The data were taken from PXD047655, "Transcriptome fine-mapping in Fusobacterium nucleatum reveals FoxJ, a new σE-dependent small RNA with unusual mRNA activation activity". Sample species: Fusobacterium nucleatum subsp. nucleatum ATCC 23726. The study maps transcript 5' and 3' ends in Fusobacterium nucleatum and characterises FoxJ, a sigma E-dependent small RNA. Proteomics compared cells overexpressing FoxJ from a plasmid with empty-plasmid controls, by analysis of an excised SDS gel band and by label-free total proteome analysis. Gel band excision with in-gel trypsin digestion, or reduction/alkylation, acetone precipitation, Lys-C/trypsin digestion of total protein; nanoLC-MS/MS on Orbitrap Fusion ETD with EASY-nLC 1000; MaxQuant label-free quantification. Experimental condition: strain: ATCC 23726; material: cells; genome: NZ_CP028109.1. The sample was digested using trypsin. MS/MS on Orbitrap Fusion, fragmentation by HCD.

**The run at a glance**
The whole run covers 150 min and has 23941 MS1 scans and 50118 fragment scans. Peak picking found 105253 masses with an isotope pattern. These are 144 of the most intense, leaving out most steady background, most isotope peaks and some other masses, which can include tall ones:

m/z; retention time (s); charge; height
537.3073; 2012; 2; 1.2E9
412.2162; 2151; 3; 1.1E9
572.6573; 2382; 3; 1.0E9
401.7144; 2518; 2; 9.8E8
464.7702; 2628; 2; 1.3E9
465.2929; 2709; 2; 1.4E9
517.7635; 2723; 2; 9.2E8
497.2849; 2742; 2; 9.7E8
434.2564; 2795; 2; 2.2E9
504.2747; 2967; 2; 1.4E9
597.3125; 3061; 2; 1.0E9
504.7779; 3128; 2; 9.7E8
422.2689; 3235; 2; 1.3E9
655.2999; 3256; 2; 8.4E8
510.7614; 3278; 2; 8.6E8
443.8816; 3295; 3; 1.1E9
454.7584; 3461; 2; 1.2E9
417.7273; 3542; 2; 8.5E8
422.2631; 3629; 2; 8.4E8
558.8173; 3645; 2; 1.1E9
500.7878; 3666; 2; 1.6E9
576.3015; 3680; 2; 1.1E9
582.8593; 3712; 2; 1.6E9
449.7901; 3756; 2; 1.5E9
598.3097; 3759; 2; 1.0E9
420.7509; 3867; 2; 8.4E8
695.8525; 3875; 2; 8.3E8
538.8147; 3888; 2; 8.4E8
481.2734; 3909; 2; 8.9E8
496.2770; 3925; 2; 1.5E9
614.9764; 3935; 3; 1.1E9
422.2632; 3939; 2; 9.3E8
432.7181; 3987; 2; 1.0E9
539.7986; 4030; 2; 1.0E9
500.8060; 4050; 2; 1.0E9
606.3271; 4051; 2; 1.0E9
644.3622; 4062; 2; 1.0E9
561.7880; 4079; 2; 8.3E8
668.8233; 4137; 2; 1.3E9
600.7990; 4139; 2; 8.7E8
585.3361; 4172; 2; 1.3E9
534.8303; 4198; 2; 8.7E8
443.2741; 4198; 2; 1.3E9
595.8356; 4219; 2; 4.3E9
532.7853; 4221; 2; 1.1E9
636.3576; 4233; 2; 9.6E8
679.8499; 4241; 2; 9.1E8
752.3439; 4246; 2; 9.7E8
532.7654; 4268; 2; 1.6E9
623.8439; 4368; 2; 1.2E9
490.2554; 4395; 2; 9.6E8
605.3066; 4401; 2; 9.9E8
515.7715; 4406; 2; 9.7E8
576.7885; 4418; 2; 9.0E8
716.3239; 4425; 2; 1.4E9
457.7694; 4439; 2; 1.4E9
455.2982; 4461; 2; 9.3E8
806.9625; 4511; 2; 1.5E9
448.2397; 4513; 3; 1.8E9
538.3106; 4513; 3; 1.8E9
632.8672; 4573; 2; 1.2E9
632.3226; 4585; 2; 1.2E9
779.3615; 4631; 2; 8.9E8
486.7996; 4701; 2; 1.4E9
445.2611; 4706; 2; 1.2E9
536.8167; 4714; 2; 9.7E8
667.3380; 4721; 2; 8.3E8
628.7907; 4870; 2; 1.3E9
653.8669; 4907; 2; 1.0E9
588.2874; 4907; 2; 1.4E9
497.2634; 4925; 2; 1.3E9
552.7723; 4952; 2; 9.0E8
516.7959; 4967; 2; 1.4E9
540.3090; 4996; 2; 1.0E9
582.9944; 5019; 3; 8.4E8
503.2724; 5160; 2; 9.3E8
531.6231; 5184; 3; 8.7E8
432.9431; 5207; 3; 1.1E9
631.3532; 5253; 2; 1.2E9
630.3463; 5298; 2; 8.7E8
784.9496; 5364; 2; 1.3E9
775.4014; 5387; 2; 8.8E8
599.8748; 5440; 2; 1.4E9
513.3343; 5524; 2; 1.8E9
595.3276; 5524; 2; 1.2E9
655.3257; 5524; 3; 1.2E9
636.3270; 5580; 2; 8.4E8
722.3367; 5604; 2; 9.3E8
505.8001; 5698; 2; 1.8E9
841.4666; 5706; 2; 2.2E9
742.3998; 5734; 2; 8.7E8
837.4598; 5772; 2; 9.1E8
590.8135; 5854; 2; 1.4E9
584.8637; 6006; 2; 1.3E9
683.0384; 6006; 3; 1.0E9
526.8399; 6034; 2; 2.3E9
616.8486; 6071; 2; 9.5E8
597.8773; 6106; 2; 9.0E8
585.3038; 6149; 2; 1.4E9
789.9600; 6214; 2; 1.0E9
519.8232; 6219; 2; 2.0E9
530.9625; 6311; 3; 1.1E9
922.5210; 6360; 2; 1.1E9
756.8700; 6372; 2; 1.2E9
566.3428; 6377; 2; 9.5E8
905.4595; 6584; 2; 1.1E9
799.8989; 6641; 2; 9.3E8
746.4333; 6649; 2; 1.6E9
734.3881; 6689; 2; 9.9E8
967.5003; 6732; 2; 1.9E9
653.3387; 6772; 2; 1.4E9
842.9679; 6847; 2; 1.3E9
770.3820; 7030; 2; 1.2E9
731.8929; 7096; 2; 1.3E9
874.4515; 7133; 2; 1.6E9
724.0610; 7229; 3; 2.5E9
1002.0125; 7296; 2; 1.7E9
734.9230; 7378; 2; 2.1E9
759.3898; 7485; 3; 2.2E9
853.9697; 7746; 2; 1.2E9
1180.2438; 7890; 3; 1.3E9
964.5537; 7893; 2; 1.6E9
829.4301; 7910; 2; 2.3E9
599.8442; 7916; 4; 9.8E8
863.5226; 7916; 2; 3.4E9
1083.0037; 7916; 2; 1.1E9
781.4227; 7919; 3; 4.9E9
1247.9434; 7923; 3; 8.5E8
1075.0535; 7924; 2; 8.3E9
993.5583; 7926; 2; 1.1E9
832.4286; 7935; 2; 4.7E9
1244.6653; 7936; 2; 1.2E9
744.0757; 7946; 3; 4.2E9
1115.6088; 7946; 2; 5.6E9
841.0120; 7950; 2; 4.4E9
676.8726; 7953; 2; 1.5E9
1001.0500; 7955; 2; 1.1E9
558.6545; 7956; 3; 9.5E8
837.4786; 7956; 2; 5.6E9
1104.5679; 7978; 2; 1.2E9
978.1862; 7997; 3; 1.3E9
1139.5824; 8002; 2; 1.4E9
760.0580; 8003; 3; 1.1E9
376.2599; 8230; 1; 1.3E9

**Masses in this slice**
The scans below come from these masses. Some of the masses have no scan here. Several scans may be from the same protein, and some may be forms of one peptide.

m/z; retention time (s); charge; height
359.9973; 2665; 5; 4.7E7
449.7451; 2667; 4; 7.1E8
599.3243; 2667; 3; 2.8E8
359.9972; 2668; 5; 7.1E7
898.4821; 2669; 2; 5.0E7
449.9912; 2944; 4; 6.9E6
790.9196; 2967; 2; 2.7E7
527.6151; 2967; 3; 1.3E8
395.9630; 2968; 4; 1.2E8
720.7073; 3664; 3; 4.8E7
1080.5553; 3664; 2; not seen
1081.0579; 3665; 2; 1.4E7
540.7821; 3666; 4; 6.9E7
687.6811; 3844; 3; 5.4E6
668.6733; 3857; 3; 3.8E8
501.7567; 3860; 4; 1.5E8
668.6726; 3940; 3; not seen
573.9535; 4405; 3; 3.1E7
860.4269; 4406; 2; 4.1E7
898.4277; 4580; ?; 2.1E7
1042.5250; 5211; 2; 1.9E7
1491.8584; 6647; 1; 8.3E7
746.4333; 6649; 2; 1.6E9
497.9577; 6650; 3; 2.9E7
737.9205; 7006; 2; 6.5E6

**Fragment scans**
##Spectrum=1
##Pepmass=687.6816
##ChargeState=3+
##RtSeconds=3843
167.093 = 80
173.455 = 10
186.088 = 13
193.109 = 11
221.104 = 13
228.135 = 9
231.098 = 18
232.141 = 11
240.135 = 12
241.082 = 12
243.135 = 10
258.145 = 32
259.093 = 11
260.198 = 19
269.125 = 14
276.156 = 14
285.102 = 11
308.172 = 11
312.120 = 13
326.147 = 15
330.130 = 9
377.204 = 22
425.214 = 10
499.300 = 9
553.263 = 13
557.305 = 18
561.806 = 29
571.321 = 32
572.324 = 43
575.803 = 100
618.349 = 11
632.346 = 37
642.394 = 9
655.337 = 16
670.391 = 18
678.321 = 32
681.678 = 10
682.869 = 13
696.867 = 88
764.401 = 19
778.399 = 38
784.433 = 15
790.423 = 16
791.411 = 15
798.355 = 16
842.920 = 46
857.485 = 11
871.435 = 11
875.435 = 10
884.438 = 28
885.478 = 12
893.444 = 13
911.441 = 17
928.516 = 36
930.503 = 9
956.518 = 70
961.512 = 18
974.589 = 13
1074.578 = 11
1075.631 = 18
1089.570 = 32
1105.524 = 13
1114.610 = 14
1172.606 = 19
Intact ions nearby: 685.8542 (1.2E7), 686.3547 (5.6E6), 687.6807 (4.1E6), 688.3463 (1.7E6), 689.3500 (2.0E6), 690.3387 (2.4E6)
Labelled peaks: 276.156: y2, 377.204: y3, 798.355: y6, 911.441: y7, 1105.524: y8, 553.263: y8++, 557.305: b5, 670.391: b6, 784.433: b7, 885.478: b8, 956.518: b9, 575.803: b10++, 632.346: b11++, 696.867: b12++, 778.399: b13++, 842.920: b14++, 893.444: b15++, 258.145: y2-H2O, 269.125: b2-NH3, 326.147: b3-NH3, 884.438: b15-H2O++, 642.394: a6, 857.485: a8, 681.678: parent-H2O+++, 228.135: IN internal, 231.098: ET internal, 243.135: IE internal, 308.172: H(cam)I internal
Sequences that fit:
#1 ERGITINTAH(cam)IEYETEK 90%
Protein: Elongation factor Tu (tuf, Q8R603)

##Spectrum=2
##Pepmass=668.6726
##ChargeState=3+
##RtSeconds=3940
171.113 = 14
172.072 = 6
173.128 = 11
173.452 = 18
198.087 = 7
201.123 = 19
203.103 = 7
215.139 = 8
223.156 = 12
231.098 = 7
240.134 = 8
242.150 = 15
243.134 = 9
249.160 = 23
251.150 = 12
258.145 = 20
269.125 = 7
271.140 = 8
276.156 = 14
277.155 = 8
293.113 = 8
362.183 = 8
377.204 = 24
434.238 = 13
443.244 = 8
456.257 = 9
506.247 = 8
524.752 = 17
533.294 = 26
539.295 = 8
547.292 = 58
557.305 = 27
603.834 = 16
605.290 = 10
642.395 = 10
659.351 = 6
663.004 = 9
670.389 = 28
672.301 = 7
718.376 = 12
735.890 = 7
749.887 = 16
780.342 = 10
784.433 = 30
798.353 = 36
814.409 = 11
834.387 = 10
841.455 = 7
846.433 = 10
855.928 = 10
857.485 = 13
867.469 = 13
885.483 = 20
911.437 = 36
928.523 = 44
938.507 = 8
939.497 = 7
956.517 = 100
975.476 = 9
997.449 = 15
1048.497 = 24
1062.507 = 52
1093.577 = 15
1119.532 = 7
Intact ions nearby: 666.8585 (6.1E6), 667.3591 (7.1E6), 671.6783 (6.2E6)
Compared with scan 1, this peptide measures about 57.03 Da lighter. Shared peaks include that scan's b6, b7, b8, b9, y2, y3, y6 and y7. Shifted by that mass, divided by the ion's charge: that scan's b10++ to 547.292, b11++ to 603.834, b13++ to 749.887, b14++ to 814.409, y8 to 1048.497.
Labelled peaks: 276.156: y2, 377.204: y3, 506.247: y4, 798.353: y6, 911.437: y7, 1048.497: y8, 524.752: y8++, 1119.532: y9, 456.257: b4, 557.305: b5, 670.389: b6, 784.433: b7, 885.483: b8, 443.244: b8++, 956.517: b9, 1093.577: b10, 547.292: b10++, 603.834: b11++, 749.887: b13++, 814.409: b14++, 258.145: y2-H2O, 780.342: y6-H2O, 269.125: b2-NH3, 539.295: b5-H2O, 867.469: b8-H2O, 434.238: b8-H2O++, 938.507: b9-H2O, 939.497: b9-NH3, 659.351: b12-H2O++, 855.928: b15-H2O++, 642.395: a6, 857.485: a8, 928.523: a9, 663.004: parent-NH3+++, 171.113: GI internal, 203.103: ET-CO internal, 215.139: IT internal, 223.156: HI-CO internal, 231.098: ET internal, 243.134: IE internal, 251.150: HI internal, 293.113: EY internal
Sequences that fit:
#1 ERGITINTAHIEYETEK 99%
Protein: Elongation factor Tu (tuf, Q8R603)

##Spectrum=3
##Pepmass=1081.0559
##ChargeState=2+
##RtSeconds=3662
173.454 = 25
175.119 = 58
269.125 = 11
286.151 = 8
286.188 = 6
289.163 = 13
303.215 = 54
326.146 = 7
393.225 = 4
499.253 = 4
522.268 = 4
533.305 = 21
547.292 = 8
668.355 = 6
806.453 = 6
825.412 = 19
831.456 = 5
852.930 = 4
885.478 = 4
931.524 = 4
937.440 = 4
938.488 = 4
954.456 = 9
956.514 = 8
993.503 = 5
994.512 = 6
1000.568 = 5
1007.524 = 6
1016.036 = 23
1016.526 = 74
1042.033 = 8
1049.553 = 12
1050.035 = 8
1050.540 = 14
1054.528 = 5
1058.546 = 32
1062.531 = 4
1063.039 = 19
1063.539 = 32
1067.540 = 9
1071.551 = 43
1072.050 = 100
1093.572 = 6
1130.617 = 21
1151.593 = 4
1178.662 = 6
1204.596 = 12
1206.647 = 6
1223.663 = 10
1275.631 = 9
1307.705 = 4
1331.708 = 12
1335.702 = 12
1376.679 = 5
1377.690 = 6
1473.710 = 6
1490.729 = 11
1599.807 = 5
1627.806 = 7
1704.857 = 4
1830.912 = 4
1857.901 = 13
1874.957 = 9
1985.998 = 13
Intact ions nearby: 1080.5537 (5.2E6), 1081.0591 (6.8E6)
Labelled peaks: 175.119: y1, 303.215: y2, 533.305: y4, 825.412: y6, 954.456: y7, 1067.540: y8, 1204.596: y9, 1275.631: y10, 1376.679: y11, 1490.729: y12, 1704.857: y14, 852.930: y14++, 1874.957: y16, 1016.036: y17++, 286.151: b2, 885.478: b8, 956.514: b9, 1093.572: b10, 547.292: b10++, 1335.702: b12, 668.355: b12++, 1627.806: b14, 1857.901: b16, 1985.998: b17, 993.503: b17++, 286.188: y2-NH3, 1473.710: y12-NH3, 1007.524: y17-NH3++, 269.125: b2-NH3, 326.146: b3-NH3, 1307.705: a12, 1599.807: a14, 1071.551: parent-H2O++, 1072.050: parent-NH3++, 1377.690: y11 isotope
Sequences that fit:
#1 ERGITINTAHIEYETEKR with an M+1 precursor 99%
Protein: Elongation factor Tu (tuf, Q8R603)

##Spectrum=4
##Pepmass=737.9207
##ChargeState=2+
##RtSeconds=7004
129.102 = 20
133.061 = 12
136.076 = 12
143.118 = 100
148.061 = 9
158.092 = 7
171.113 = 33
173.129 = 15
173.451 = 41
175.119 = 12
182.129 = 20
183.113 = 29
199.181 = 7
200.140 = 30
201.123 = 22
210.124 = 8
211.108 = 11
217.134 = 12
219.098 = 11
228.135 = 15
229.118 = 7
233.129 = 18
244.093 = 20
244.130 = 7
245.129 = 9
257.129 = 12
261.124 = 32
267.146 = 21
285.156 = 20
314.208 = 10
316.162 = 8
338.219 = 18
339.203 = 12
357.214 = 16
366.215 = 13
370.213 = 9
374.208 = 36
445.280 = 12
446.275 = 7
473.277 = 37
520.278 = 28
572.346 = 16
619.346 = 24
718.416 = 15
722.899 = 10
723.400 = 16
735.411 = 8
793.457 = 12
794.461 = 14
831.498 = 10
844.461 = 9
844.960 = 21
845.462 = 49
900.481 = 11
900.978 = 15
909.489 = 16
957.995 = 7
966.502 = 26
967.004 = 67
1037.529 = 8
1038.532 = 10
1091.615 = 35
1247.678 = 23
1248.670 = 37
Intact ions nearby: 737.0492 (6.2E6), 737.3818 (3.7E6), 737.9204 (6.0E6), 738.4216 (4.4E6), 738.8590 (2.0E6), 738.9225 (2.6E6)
Labelled peaks: 244.130: y2, 357.214: y3, 520.278: y4, 619.346: y5, 718.416: y6, 831.498: y7, 1091.615: y9, 228.135: b2, 285.156: b3, 129.102: y1-H2O, 339.203: y3-H2O, 210.124: b2-H2O, 211.108: b2-NH3, 267.146: b3-H2O, 366.215: b4-H2O, 200.140: a2, 374.208: PYI internal, 473.277: VPYI internal, 572.346: PYIVV internal, 735.411: PYIVVY internal, 136.076: imm(Y)
Sequences that fit:
#1 QVGVPYIVVYLN(-nh3)K 75%
Protein: Elongation factor Tu (tuf, Q8R603), if the peptide is right

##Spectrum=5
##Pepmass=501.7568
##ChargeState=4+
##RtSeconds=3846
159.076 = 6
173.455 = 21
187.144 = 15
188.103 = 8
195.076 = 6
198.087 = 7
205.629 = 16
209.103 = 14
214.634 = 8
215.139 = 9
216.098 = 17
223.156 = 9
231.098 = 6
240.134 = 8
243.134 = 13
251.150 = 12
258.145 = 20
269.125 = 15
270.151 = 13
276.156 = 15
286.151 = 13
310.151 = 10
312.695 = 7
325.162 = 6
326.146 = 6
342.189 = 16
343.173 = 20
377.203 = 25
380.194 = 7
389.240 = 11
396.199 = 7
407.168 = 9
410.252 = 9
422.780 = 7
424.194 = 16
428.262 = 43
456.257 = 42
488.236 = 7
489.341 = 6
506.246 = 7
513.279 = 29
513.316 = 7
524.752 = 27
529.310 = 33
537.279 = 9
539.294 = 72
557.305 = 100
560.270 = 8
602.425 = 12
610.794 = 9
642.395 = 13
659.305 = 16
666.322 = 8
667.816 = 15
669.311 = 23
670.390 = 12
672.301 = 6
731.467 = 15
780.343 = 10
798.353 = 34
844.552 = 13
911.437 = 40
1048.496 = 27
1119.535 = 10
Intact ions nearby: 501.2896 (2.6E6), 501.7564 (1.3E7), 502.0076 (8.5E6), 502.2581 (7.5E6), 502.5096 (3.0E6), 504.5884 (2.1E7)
Same neutral mass as scan 2, at another charge, but 2 min earlier. Shared peaks include scan 2's y2, y3, y4, y6, y7, y8, y8++ and y9.
Labelled peaks: 276.156: y2, 377.203: y3, 506.246: y4, 669.311: y5, 798.353: y6, 911.437: y7, 1048.496: y8, 524.752: y8++, 1119.535: y9, 560.270: y9++, 610.794: y10++, 667.816: y11++, 286.151: b2, 343.173: b3, 456.257: b4, 557.305: b5, 670.390: b6, 258.145: y2-H2O, 488.236: y4-H2O, 780.343: y6-H2O, 659.305: y11-NH3++, 269.125: b2-NH3, 325.162: b3-H2O, 326.146: b3-NH3, 539.294: b5-H2O, 270.151: b5-H2O++, 428.262: a4, 529.310: a5, 642.395: a6, 187.144: IT-CO internal, 188.103: NT-CO internal, 198.087: NT-H2O internal, 209.103: AH internal, 215.139: IT internal, 216.098: NT internal, 223.156: HI-CO internal, 231.098: ET internal, 243.134: IE internal, 251.150: HI internal, 310.151: TAH internal, 380.194: HIE internal, 424.194: NTAH internal
Sequences that fit:
#1 ERGITINTAHIEYETEK 99%
Protein: Elongation factor Tu (tuf, Q8R603)

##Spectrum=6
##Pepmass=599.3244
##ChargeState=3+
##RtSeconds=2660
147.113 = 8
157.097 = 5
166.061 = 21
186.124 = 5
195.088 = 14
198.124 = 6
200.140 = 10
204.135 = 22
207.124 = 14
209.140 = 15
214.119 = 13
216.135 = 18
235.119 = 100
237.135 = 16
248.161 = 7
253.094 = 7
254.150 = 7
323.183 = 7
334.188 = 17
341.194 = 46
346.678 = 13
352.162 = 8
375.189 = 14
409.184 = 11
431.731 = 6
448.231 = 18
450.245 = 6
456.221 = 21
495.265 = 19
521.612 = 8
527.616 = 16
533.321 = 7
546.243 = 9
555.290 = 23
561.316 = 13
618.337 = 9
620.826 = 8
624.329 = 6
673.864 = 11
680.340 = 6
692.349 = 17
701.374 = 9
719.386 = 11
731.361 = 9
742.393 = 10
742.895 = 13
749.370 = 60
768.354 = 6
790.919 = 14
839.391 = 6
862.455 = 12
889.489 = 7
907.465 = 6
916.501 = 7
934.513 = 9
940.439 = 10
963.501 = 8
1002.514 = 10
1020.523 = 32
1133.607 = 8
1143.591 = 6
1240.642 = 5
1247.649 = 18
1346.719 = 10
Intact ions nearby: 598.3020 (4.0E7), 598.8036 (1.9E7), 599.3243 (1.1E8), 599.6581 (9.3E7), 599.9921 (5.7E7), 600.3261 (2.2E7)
Labelled peaks: 147.113: y1, 204.135: y2, 341.194: y3, 456.221: y4, 555.290: y5, 692.349: y6, 346.678: y6++, 749.370: y7, 375.189: y7++, 862.455: y8, 431.731: y8++, 963.501: y9, 1020.523: y10, 1133.607: y11, 1247.649: y12, 624.329: y12++, 1346.719: y13, 673.864: y13++, 742.393: y14++, 495.265: y14+++, 790.919: y15++, 527.616: y15+++, 216.135: b2, 157.097: b3++, 450.245: b4, 934.513: b9, 186.124: y2-H2O, 323.183: y3-H2O, 731.361: y7-H2O, 1002.514: y10-H2O, 198.124: b2-H2O, 916.501: b9-H2O, 719.386: b14-H2O++, 195.088: GH internal, 207.124: PH-CO internal, 209.140: HV-CO internal, 214.119: VN internal, 235.119: PH internal, 237.135: HV internal, 253.094: DH internal, 334.188: PHV internal, 352.162: HVD internal, 409.184: GHVD internal, 448.231: PHVN internal, 561.316: PHVNI internal, 618.337: PHVNIG internal, 742.895: y14++ isotope
Sequences that fit:
#1 SKPHVNIGTIGHVDHGK 99%
Protein: Elongation factor Tu (tuf, Q8R603)

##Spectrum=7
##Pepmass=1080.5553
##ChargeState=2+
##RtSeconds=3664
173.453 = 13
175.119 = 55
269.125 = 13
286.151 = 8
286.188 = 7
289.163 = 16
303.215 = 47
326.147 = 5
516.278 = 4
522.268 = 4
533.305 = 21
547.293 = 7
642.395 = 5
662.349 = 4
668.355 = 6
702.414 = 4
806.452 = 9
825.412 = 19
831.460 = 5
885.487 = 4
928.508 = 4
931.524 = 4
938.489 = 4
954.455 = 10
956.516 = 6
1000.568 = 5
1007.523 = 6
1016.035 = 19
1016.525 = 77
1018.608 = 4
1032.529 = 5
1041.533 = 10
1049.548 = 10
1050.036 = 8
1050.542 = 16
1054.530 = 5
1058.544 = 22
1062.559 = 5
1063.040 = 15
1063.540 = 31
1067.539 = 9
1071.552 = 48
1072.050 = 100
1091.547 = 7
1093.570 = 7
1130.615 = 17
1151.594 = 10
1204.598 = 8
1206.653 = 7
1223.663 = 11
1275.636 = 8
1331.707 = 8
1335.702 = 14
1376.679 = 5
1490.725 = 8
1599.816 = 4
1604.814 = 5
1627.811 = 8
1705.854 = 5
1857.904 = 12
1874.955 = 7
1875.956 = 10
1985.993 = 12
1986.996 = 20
Compared with scan 1, this peptide measures about 99.07 Da heavier. Shared peaks include scan 1's b8 and b9. Shifted by that mass: scan 1's y8 to 1204.598 (y9 here).
Labelled peaks: 175.119: y1, 303.215: y2, 533.305: y4, 662.349: y5, 825.412: y6, 954.455: y7, 1067.539: y8, 1204.598: y9, 1275.636: y10, 1376.679: y11, 1490.725: y12, 1874.955: y16, 1016.035: y17++, 286.151: b2, 885.487: b8, 956.516: b9, 1093.570: b10, 547.293: b10++, 1206.653: b11, 1335.702: b12, 668.355: b12++, 1627.811: b14, 1857.904: b16, 1985.993: b17, 286.188: y2-NH3, 516.278: y4-NH3, 1007.523: y17-NH3++, 269.125: b2-NH3, 326.147: b3-NH3, 1599.816: a14, 1071.552: parent-H2O++, 1072.050: parent-NH3++, 1875.956: y16 isotope, 1986.996: b17 isotope
Sequences that fit:
#1 ERGITINTAHIEYETEKR 99%
Protein: Elongation factor Tu (tuf, Q8R603)

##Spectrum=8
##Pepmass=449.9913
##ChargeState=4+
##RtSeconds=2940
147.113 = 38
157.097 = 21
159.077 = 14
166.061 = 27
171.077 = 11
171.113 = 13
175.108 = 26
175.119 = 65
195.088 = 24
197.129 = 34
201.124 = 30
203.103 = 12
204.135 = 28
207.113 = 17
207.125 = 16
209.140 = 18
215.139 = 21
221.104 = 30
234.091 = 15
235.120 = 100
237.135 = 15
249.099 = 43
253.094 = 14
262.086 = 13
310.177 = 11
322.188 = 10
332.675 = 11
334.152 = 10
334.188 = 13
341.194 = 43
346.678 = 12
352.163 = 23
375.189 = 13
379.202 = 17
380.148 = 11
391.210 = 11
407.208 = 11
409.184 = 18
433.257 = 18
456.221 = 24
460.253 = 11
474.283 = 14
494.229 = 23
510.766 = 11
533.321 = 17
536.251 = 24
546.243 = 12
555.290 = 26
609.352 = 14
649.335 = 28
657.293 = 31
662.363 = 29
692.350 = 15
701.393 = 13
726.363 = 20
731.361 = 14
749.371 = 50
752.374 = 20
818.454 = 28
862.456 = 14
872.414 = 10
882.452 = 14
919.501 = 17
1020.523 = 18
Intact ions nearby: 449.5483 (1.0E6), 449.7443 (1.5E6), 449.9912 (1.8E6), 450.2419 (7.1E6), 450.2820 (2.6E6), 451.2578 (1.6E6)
Relative to scan 6, the neutral mass is about 0.98 Da heavier. Shared peaks include scan 6's y4, y5, y6, y6++, y7, y7++, y8 and y10.
Labelled peaks: 147.113: y1, 204.135: y2, 341.194: y3, 456.221: y4, 555.290: y5, 692.350: y6, 346.678: y6++, 749.371: y7, 375.189: y7++, 862.456: y8, 1020.523: y10, 510.766: y10++, 157.097: b3++, 332.675: b6++, 731.361: y7-H2O, 662.363: b13-H2O++, 334.188: PHV internal, 352.163: HVN(deam) internal, 409.184: GHVD internal
Sequences that fit:
#1 SKPHVN(deam)IGTIGHVDHGK 90%
Protein: Elongation factor Tu (tuf, Q8R603)

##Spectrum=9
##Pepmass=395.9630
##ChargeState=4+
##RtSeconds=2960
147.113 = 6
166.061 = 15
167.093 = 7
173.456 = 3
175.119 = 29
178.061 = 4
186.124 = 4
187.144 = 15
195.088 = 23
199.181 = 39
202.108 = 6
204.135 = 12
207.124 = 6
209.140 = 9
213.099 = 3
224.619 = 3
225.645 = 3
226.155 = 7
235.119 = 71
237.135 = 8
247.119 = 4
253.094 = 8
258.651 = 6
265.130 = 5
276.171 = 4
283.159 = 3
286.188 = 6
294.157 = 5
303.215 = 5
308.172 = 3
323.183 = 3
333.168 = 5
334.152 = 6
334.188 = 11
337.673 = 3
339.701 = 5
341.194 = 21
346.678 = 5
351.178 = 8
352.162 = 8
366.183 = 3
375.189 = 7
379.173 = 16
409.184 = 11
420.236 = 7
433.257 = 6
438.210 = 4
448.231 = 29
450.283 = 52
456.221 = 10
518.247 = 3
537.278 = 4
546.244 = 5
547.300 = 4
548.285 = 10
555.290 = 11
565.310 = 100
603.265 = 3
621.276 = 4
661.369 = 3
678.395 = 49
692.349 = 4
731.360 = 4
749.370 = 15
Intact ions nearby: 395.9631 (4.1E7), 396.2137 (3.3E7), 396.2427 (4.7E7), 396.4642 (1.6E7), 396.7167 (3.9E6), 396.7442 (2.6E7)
Relative to scan 6, the neutral mass is about 215.13 Da lighter. Recurring here: scan 6's y2, y3, y4, y5, y6, y6++, y7 and y7++. Shifted by that mass: that scan's b4 to 235.119 (b2 here).
Labelled peaks: 147.113: y1, 204.135: y2, 341.194: y3, 456.221: y4, 555.290: y5, 692.349: y6, 346.678: y6++, 749.370: y7, 375.189: y7++, 235.119: b2, 334.188: b3, 448.231: b4, 224.619: b4++, 186.124: y2-H2O, 323.183: y3-H2O, 438.210: y4-H2O, 537.278: y5-H2O, 337.673: y6-H2O++, 731.360: y7-H2O, 366.183: y7-H2O++, 207.124: a2, 420.236: a4, 294.157: GHV internal, 308.172: IGH internal, 351.178: HVN internal, 352.162: HVD internal, 409.184: GHVD internal
Sequences that fit:
#1 PHVNIGTIGHVDHGK 99%
Protein: Elongation factor Tu (tuf, Q8R603)

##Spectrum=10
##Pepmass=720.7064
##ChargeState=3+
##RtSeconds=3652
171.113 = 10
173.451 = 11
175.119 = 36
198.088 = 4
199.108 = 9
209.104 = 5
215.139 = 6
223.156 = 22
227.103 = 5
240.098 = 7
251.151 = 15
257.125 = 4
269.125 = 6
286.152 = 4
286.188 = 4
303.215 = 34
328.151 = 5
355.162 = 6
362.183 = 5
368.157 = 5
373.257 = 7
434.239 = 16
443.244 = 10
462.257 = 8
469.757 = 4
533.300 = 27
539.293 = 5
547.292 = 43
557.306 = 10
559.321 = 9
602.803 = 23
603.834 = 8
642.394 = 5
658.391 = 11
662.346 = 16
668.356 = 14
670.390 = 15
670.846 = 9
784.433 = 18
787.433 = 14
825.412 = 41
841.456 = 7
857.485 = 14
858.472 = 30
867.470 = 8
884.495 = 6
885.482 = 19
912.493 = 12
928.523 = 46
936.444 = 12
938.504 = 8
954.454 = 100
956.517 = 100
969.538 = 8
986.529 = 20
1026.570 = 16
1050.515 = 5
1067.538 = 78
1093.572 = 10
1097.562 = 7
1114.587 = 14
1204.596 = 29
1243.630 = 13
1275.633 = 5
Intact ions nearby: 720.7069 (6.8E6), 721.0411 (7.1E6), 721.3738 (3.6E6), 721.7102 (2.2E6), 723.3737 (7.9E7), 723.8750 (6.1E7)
The same neutral mass as scan 7, in a different charge state and at about the same time. The peaks in common include scan 7's y2, y4, y5, y6, y7, y8, y9 and y10.
Labelled peaks: 175.119: y1, 303.215: y2, 533.300: y4, 662.346: y5, 825.412: y6, 954.454: y7, 1067.538: y8, 1204.596: y9, 602.803: y9++, 1275.633: y10, 286.152: b2, 557.306: b5, 670.390: b6, 784.433: b7, 885.482: b8, 443.244: b8++, 956.517: b9, 1093.572: b10, 547.292: b10++, 603.834: b11++, 668.356: b12++, 286.188: y2-NH3, 936.444: y7-H2O, 1050.515: y8-NH3, 269.125: b2-NH3, 539.293: b5-H2O, 867.470: b8-H2O, 434.239: b8-H2O++, 938.504: b9-H2O, 469.757: b9-H2O++, 642.394: a6, 857.485: a8, 928.523: a9, 171.113: GI internal, 209.104: AH internal, 215.139: IT internal, 223.156: HI-CO internal, 251.151: HI internal
Sequences that fit:
#1 ERGITINTAHIEYETEKR 99%
Protein: Elongation factor Tu (tuf, Q8R603)

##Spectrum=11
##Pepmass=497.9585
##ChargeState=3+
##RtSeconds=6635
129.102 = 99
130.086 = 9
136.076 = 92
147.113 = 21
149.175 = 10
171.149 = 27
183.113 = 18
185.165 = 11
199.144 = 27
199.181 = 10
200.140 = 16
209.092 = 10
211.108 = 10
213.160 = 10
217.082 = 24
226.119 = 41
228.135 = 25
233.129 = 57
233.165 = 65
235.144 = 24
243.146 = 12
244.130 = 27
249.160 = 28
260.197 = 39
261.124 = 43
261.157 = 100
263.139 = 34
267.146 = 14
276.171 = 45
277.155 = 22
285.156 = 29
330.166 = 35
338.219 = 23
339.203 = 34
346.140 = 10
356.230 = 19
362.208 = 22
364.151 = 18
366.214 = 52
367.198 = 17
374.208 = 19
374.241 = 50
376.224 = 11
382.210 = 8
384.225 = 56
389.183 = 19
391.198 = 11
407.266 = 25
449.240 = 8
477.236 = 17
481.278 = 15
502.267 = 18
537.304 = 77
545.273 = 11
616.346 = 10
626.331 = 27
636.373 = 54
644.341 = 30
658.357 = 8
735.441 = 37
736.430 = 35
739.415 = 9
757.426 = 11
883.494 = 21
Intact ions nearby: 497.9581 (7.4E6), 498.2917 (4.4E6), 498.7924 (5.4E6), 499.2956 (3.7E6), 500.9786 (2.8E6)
Labelled peaks: 147.113: y1, 261.157: y2, 374.241: y3, 537.304: y4, 636.373: y5, 735.441: y6, 228.135: b2, 285.156: b3, 384.225: b4, 481.278: b5, 644.341: b6, 757.426: b7, 129.102: y1-H2O, 130.086: y1-NH3, 243.146: y2-H2O, 244.130: y2-NH3, 356.230: y3-H2O, 211.108: b2-NH3, 267.146: b3-H2O, 366.214: b4-H2O, 367.198: b4-NH3, 626.331: b6-H2O, 739.415: b7-H2O, 200.140: a2, 616.346: a6, 171.149: VV-CO internal, 185.165: IV-CO internal, 199.144: VV internal, 213.160: IV internal, 233.129: PY-CO internal, 235.144: VY-CO internal, 249.160: YI-CO internal, 261.124: PY internal, 263.139: VY internal, 277.155: YI internal, 362.208: VVY internal, 374.208: PYI internal, 376.224: YIV internal, 391.198: YLN internal, 136.076: imm(Y)
Sequences that fit:
#1 QVGVPYIVVYLNK 99%
Protein: Elongation factor Tu (tuf, Q8R603)
Likely interfering peptide: IFSEIFKL/2 at m/z 498.79, with 260.197: y2, 407.266: y3, 477.236: b4, 736.430: y6, 883.494: y7

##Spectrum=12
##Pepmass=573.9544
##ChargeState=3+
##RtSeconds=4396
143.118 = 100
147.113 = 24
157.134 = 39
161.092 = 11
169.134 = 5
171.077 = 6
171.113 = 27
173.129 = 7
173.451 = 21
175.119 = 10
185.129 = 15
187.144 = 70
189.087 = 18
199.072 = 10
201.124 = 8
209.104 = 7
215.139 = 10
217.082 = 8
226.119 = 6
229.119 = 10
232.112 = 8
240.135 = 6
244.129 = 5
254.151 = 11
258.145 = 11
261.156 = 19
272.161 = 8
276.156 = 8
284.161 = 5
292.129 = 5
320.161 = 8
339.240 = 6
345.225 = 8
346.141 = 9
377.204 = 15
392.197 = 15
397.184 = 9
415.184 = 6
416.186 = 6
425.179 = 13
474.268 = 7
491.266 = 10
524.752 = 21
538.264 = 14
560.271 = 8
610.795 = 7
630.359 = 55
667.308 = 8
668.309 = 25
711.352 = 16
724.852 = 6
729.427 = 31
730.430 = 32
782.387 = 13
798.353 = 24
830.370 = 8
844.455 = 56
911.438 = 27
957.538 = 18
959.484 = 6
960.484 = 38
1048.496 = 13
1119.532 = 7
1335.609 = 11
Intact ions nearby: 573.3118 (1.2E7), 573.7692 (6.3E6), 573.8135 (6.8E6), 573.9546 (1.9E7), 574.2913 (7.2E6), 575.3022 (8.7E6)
Compared with scan 2, this peptide measures about 284.15 Da lighter. Recurring here: scan 2's y2, y3, y6, y7, y8, y8++ and y9.
Labelled peaks: 147.113: y1, 276.156: y2, 377.204: y3, 798.353: y6, 911.438: y7, 1048.496: y8, 524.752: y8++, 1119.532: y9, 560.271: y9++, 610.795: y10++, 1335.609: y11, 668.309: y11++, 724.852: y12++, 171.113: b2, 272.161: b3, 258.145: y2-H2O, 254.151: b3-H2O, 143.118: a2, 425.179: N(deam)TAH internal
Sequences that fit:
#1 GITIN(deam)TAHIEYETEK 99%
Protein: Elongation factor Tu (tuf, Q8R603)

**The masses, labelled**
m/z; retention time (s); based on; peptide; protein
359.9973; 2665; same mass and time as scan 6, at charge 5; SKPHVNIGTIGHVDHGK; tuf
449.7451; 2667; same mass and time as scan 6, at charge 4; SKPHVNIGTIGHVDHGK; tuf
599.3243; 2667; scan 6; SKPHVNIGTIGHVDHGK; tuf
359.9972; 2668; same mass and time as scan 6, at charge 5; SKPHVNIGTIGHVDHGK; tuf
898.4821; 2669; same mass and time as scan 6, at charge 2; SKPHVNIGTIGHVDHGK; tuf
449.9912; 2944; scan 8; SKPHVN(deam)IGTIGHVDHGK; tuf
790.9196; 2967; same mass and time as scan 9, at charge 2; PHVNIGTIGHVDHGK; tuf
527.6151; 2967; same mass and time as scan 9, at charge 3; PHVNIGTIGHVDHGK; tuf
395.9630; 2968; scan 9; PHVNIGTIGHVDHGK; tuf
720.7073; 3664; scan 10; ERGITINTAHIEYETEKR; tuf
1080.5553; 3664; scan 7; ERGITINTAHIEYETEKR; tuf
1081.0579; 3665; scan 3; ERGITINTAHIEYETEKR with an M+1 precursor; tuf
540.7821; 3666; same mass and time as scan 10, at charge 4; ERGITINTAHIEYETEKR; tuf
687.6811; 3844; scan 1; ERGITINTAH(cam)IEYETEK; tuf
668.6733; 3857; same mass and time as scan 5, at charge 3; ERGITINTAHIEYETEK; tuf
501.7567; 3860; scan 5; ERGITINTAHIEYETEK; tuf
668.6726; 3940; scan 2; ERGITINTAHIEYETEK; tuf
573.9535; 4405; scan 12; GITIN(deam)TAHIEYETEK; tuf
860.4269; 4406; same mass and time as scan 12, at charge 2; GITIN(deam)TAHIEYETEK; tuf
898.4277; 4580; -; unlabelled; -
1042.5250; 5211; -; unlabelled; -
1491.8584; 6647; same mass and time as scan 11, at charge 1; QVGVPYIVVYLNK; tuf
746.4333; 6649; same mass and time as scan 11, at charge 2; QVGVPYIVVYLNK; tuf
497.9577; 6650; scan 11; QVGVPYIVVYLNK; tuf
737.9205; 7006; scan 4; QVGVPYIVVYLN(-nh3)K (uncertain); tuf, if the peptide is right

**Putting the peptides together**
- Scans 1, 2, 3, 5, 6, 7, 8, 9, 10, 11 and 12: 6 peptides of Elongation factor Tu (tuf, Q8R603). These scans cover residues 9-25, 58-75 and 125-137 of its 394 residues. Scan 4 may belong here too.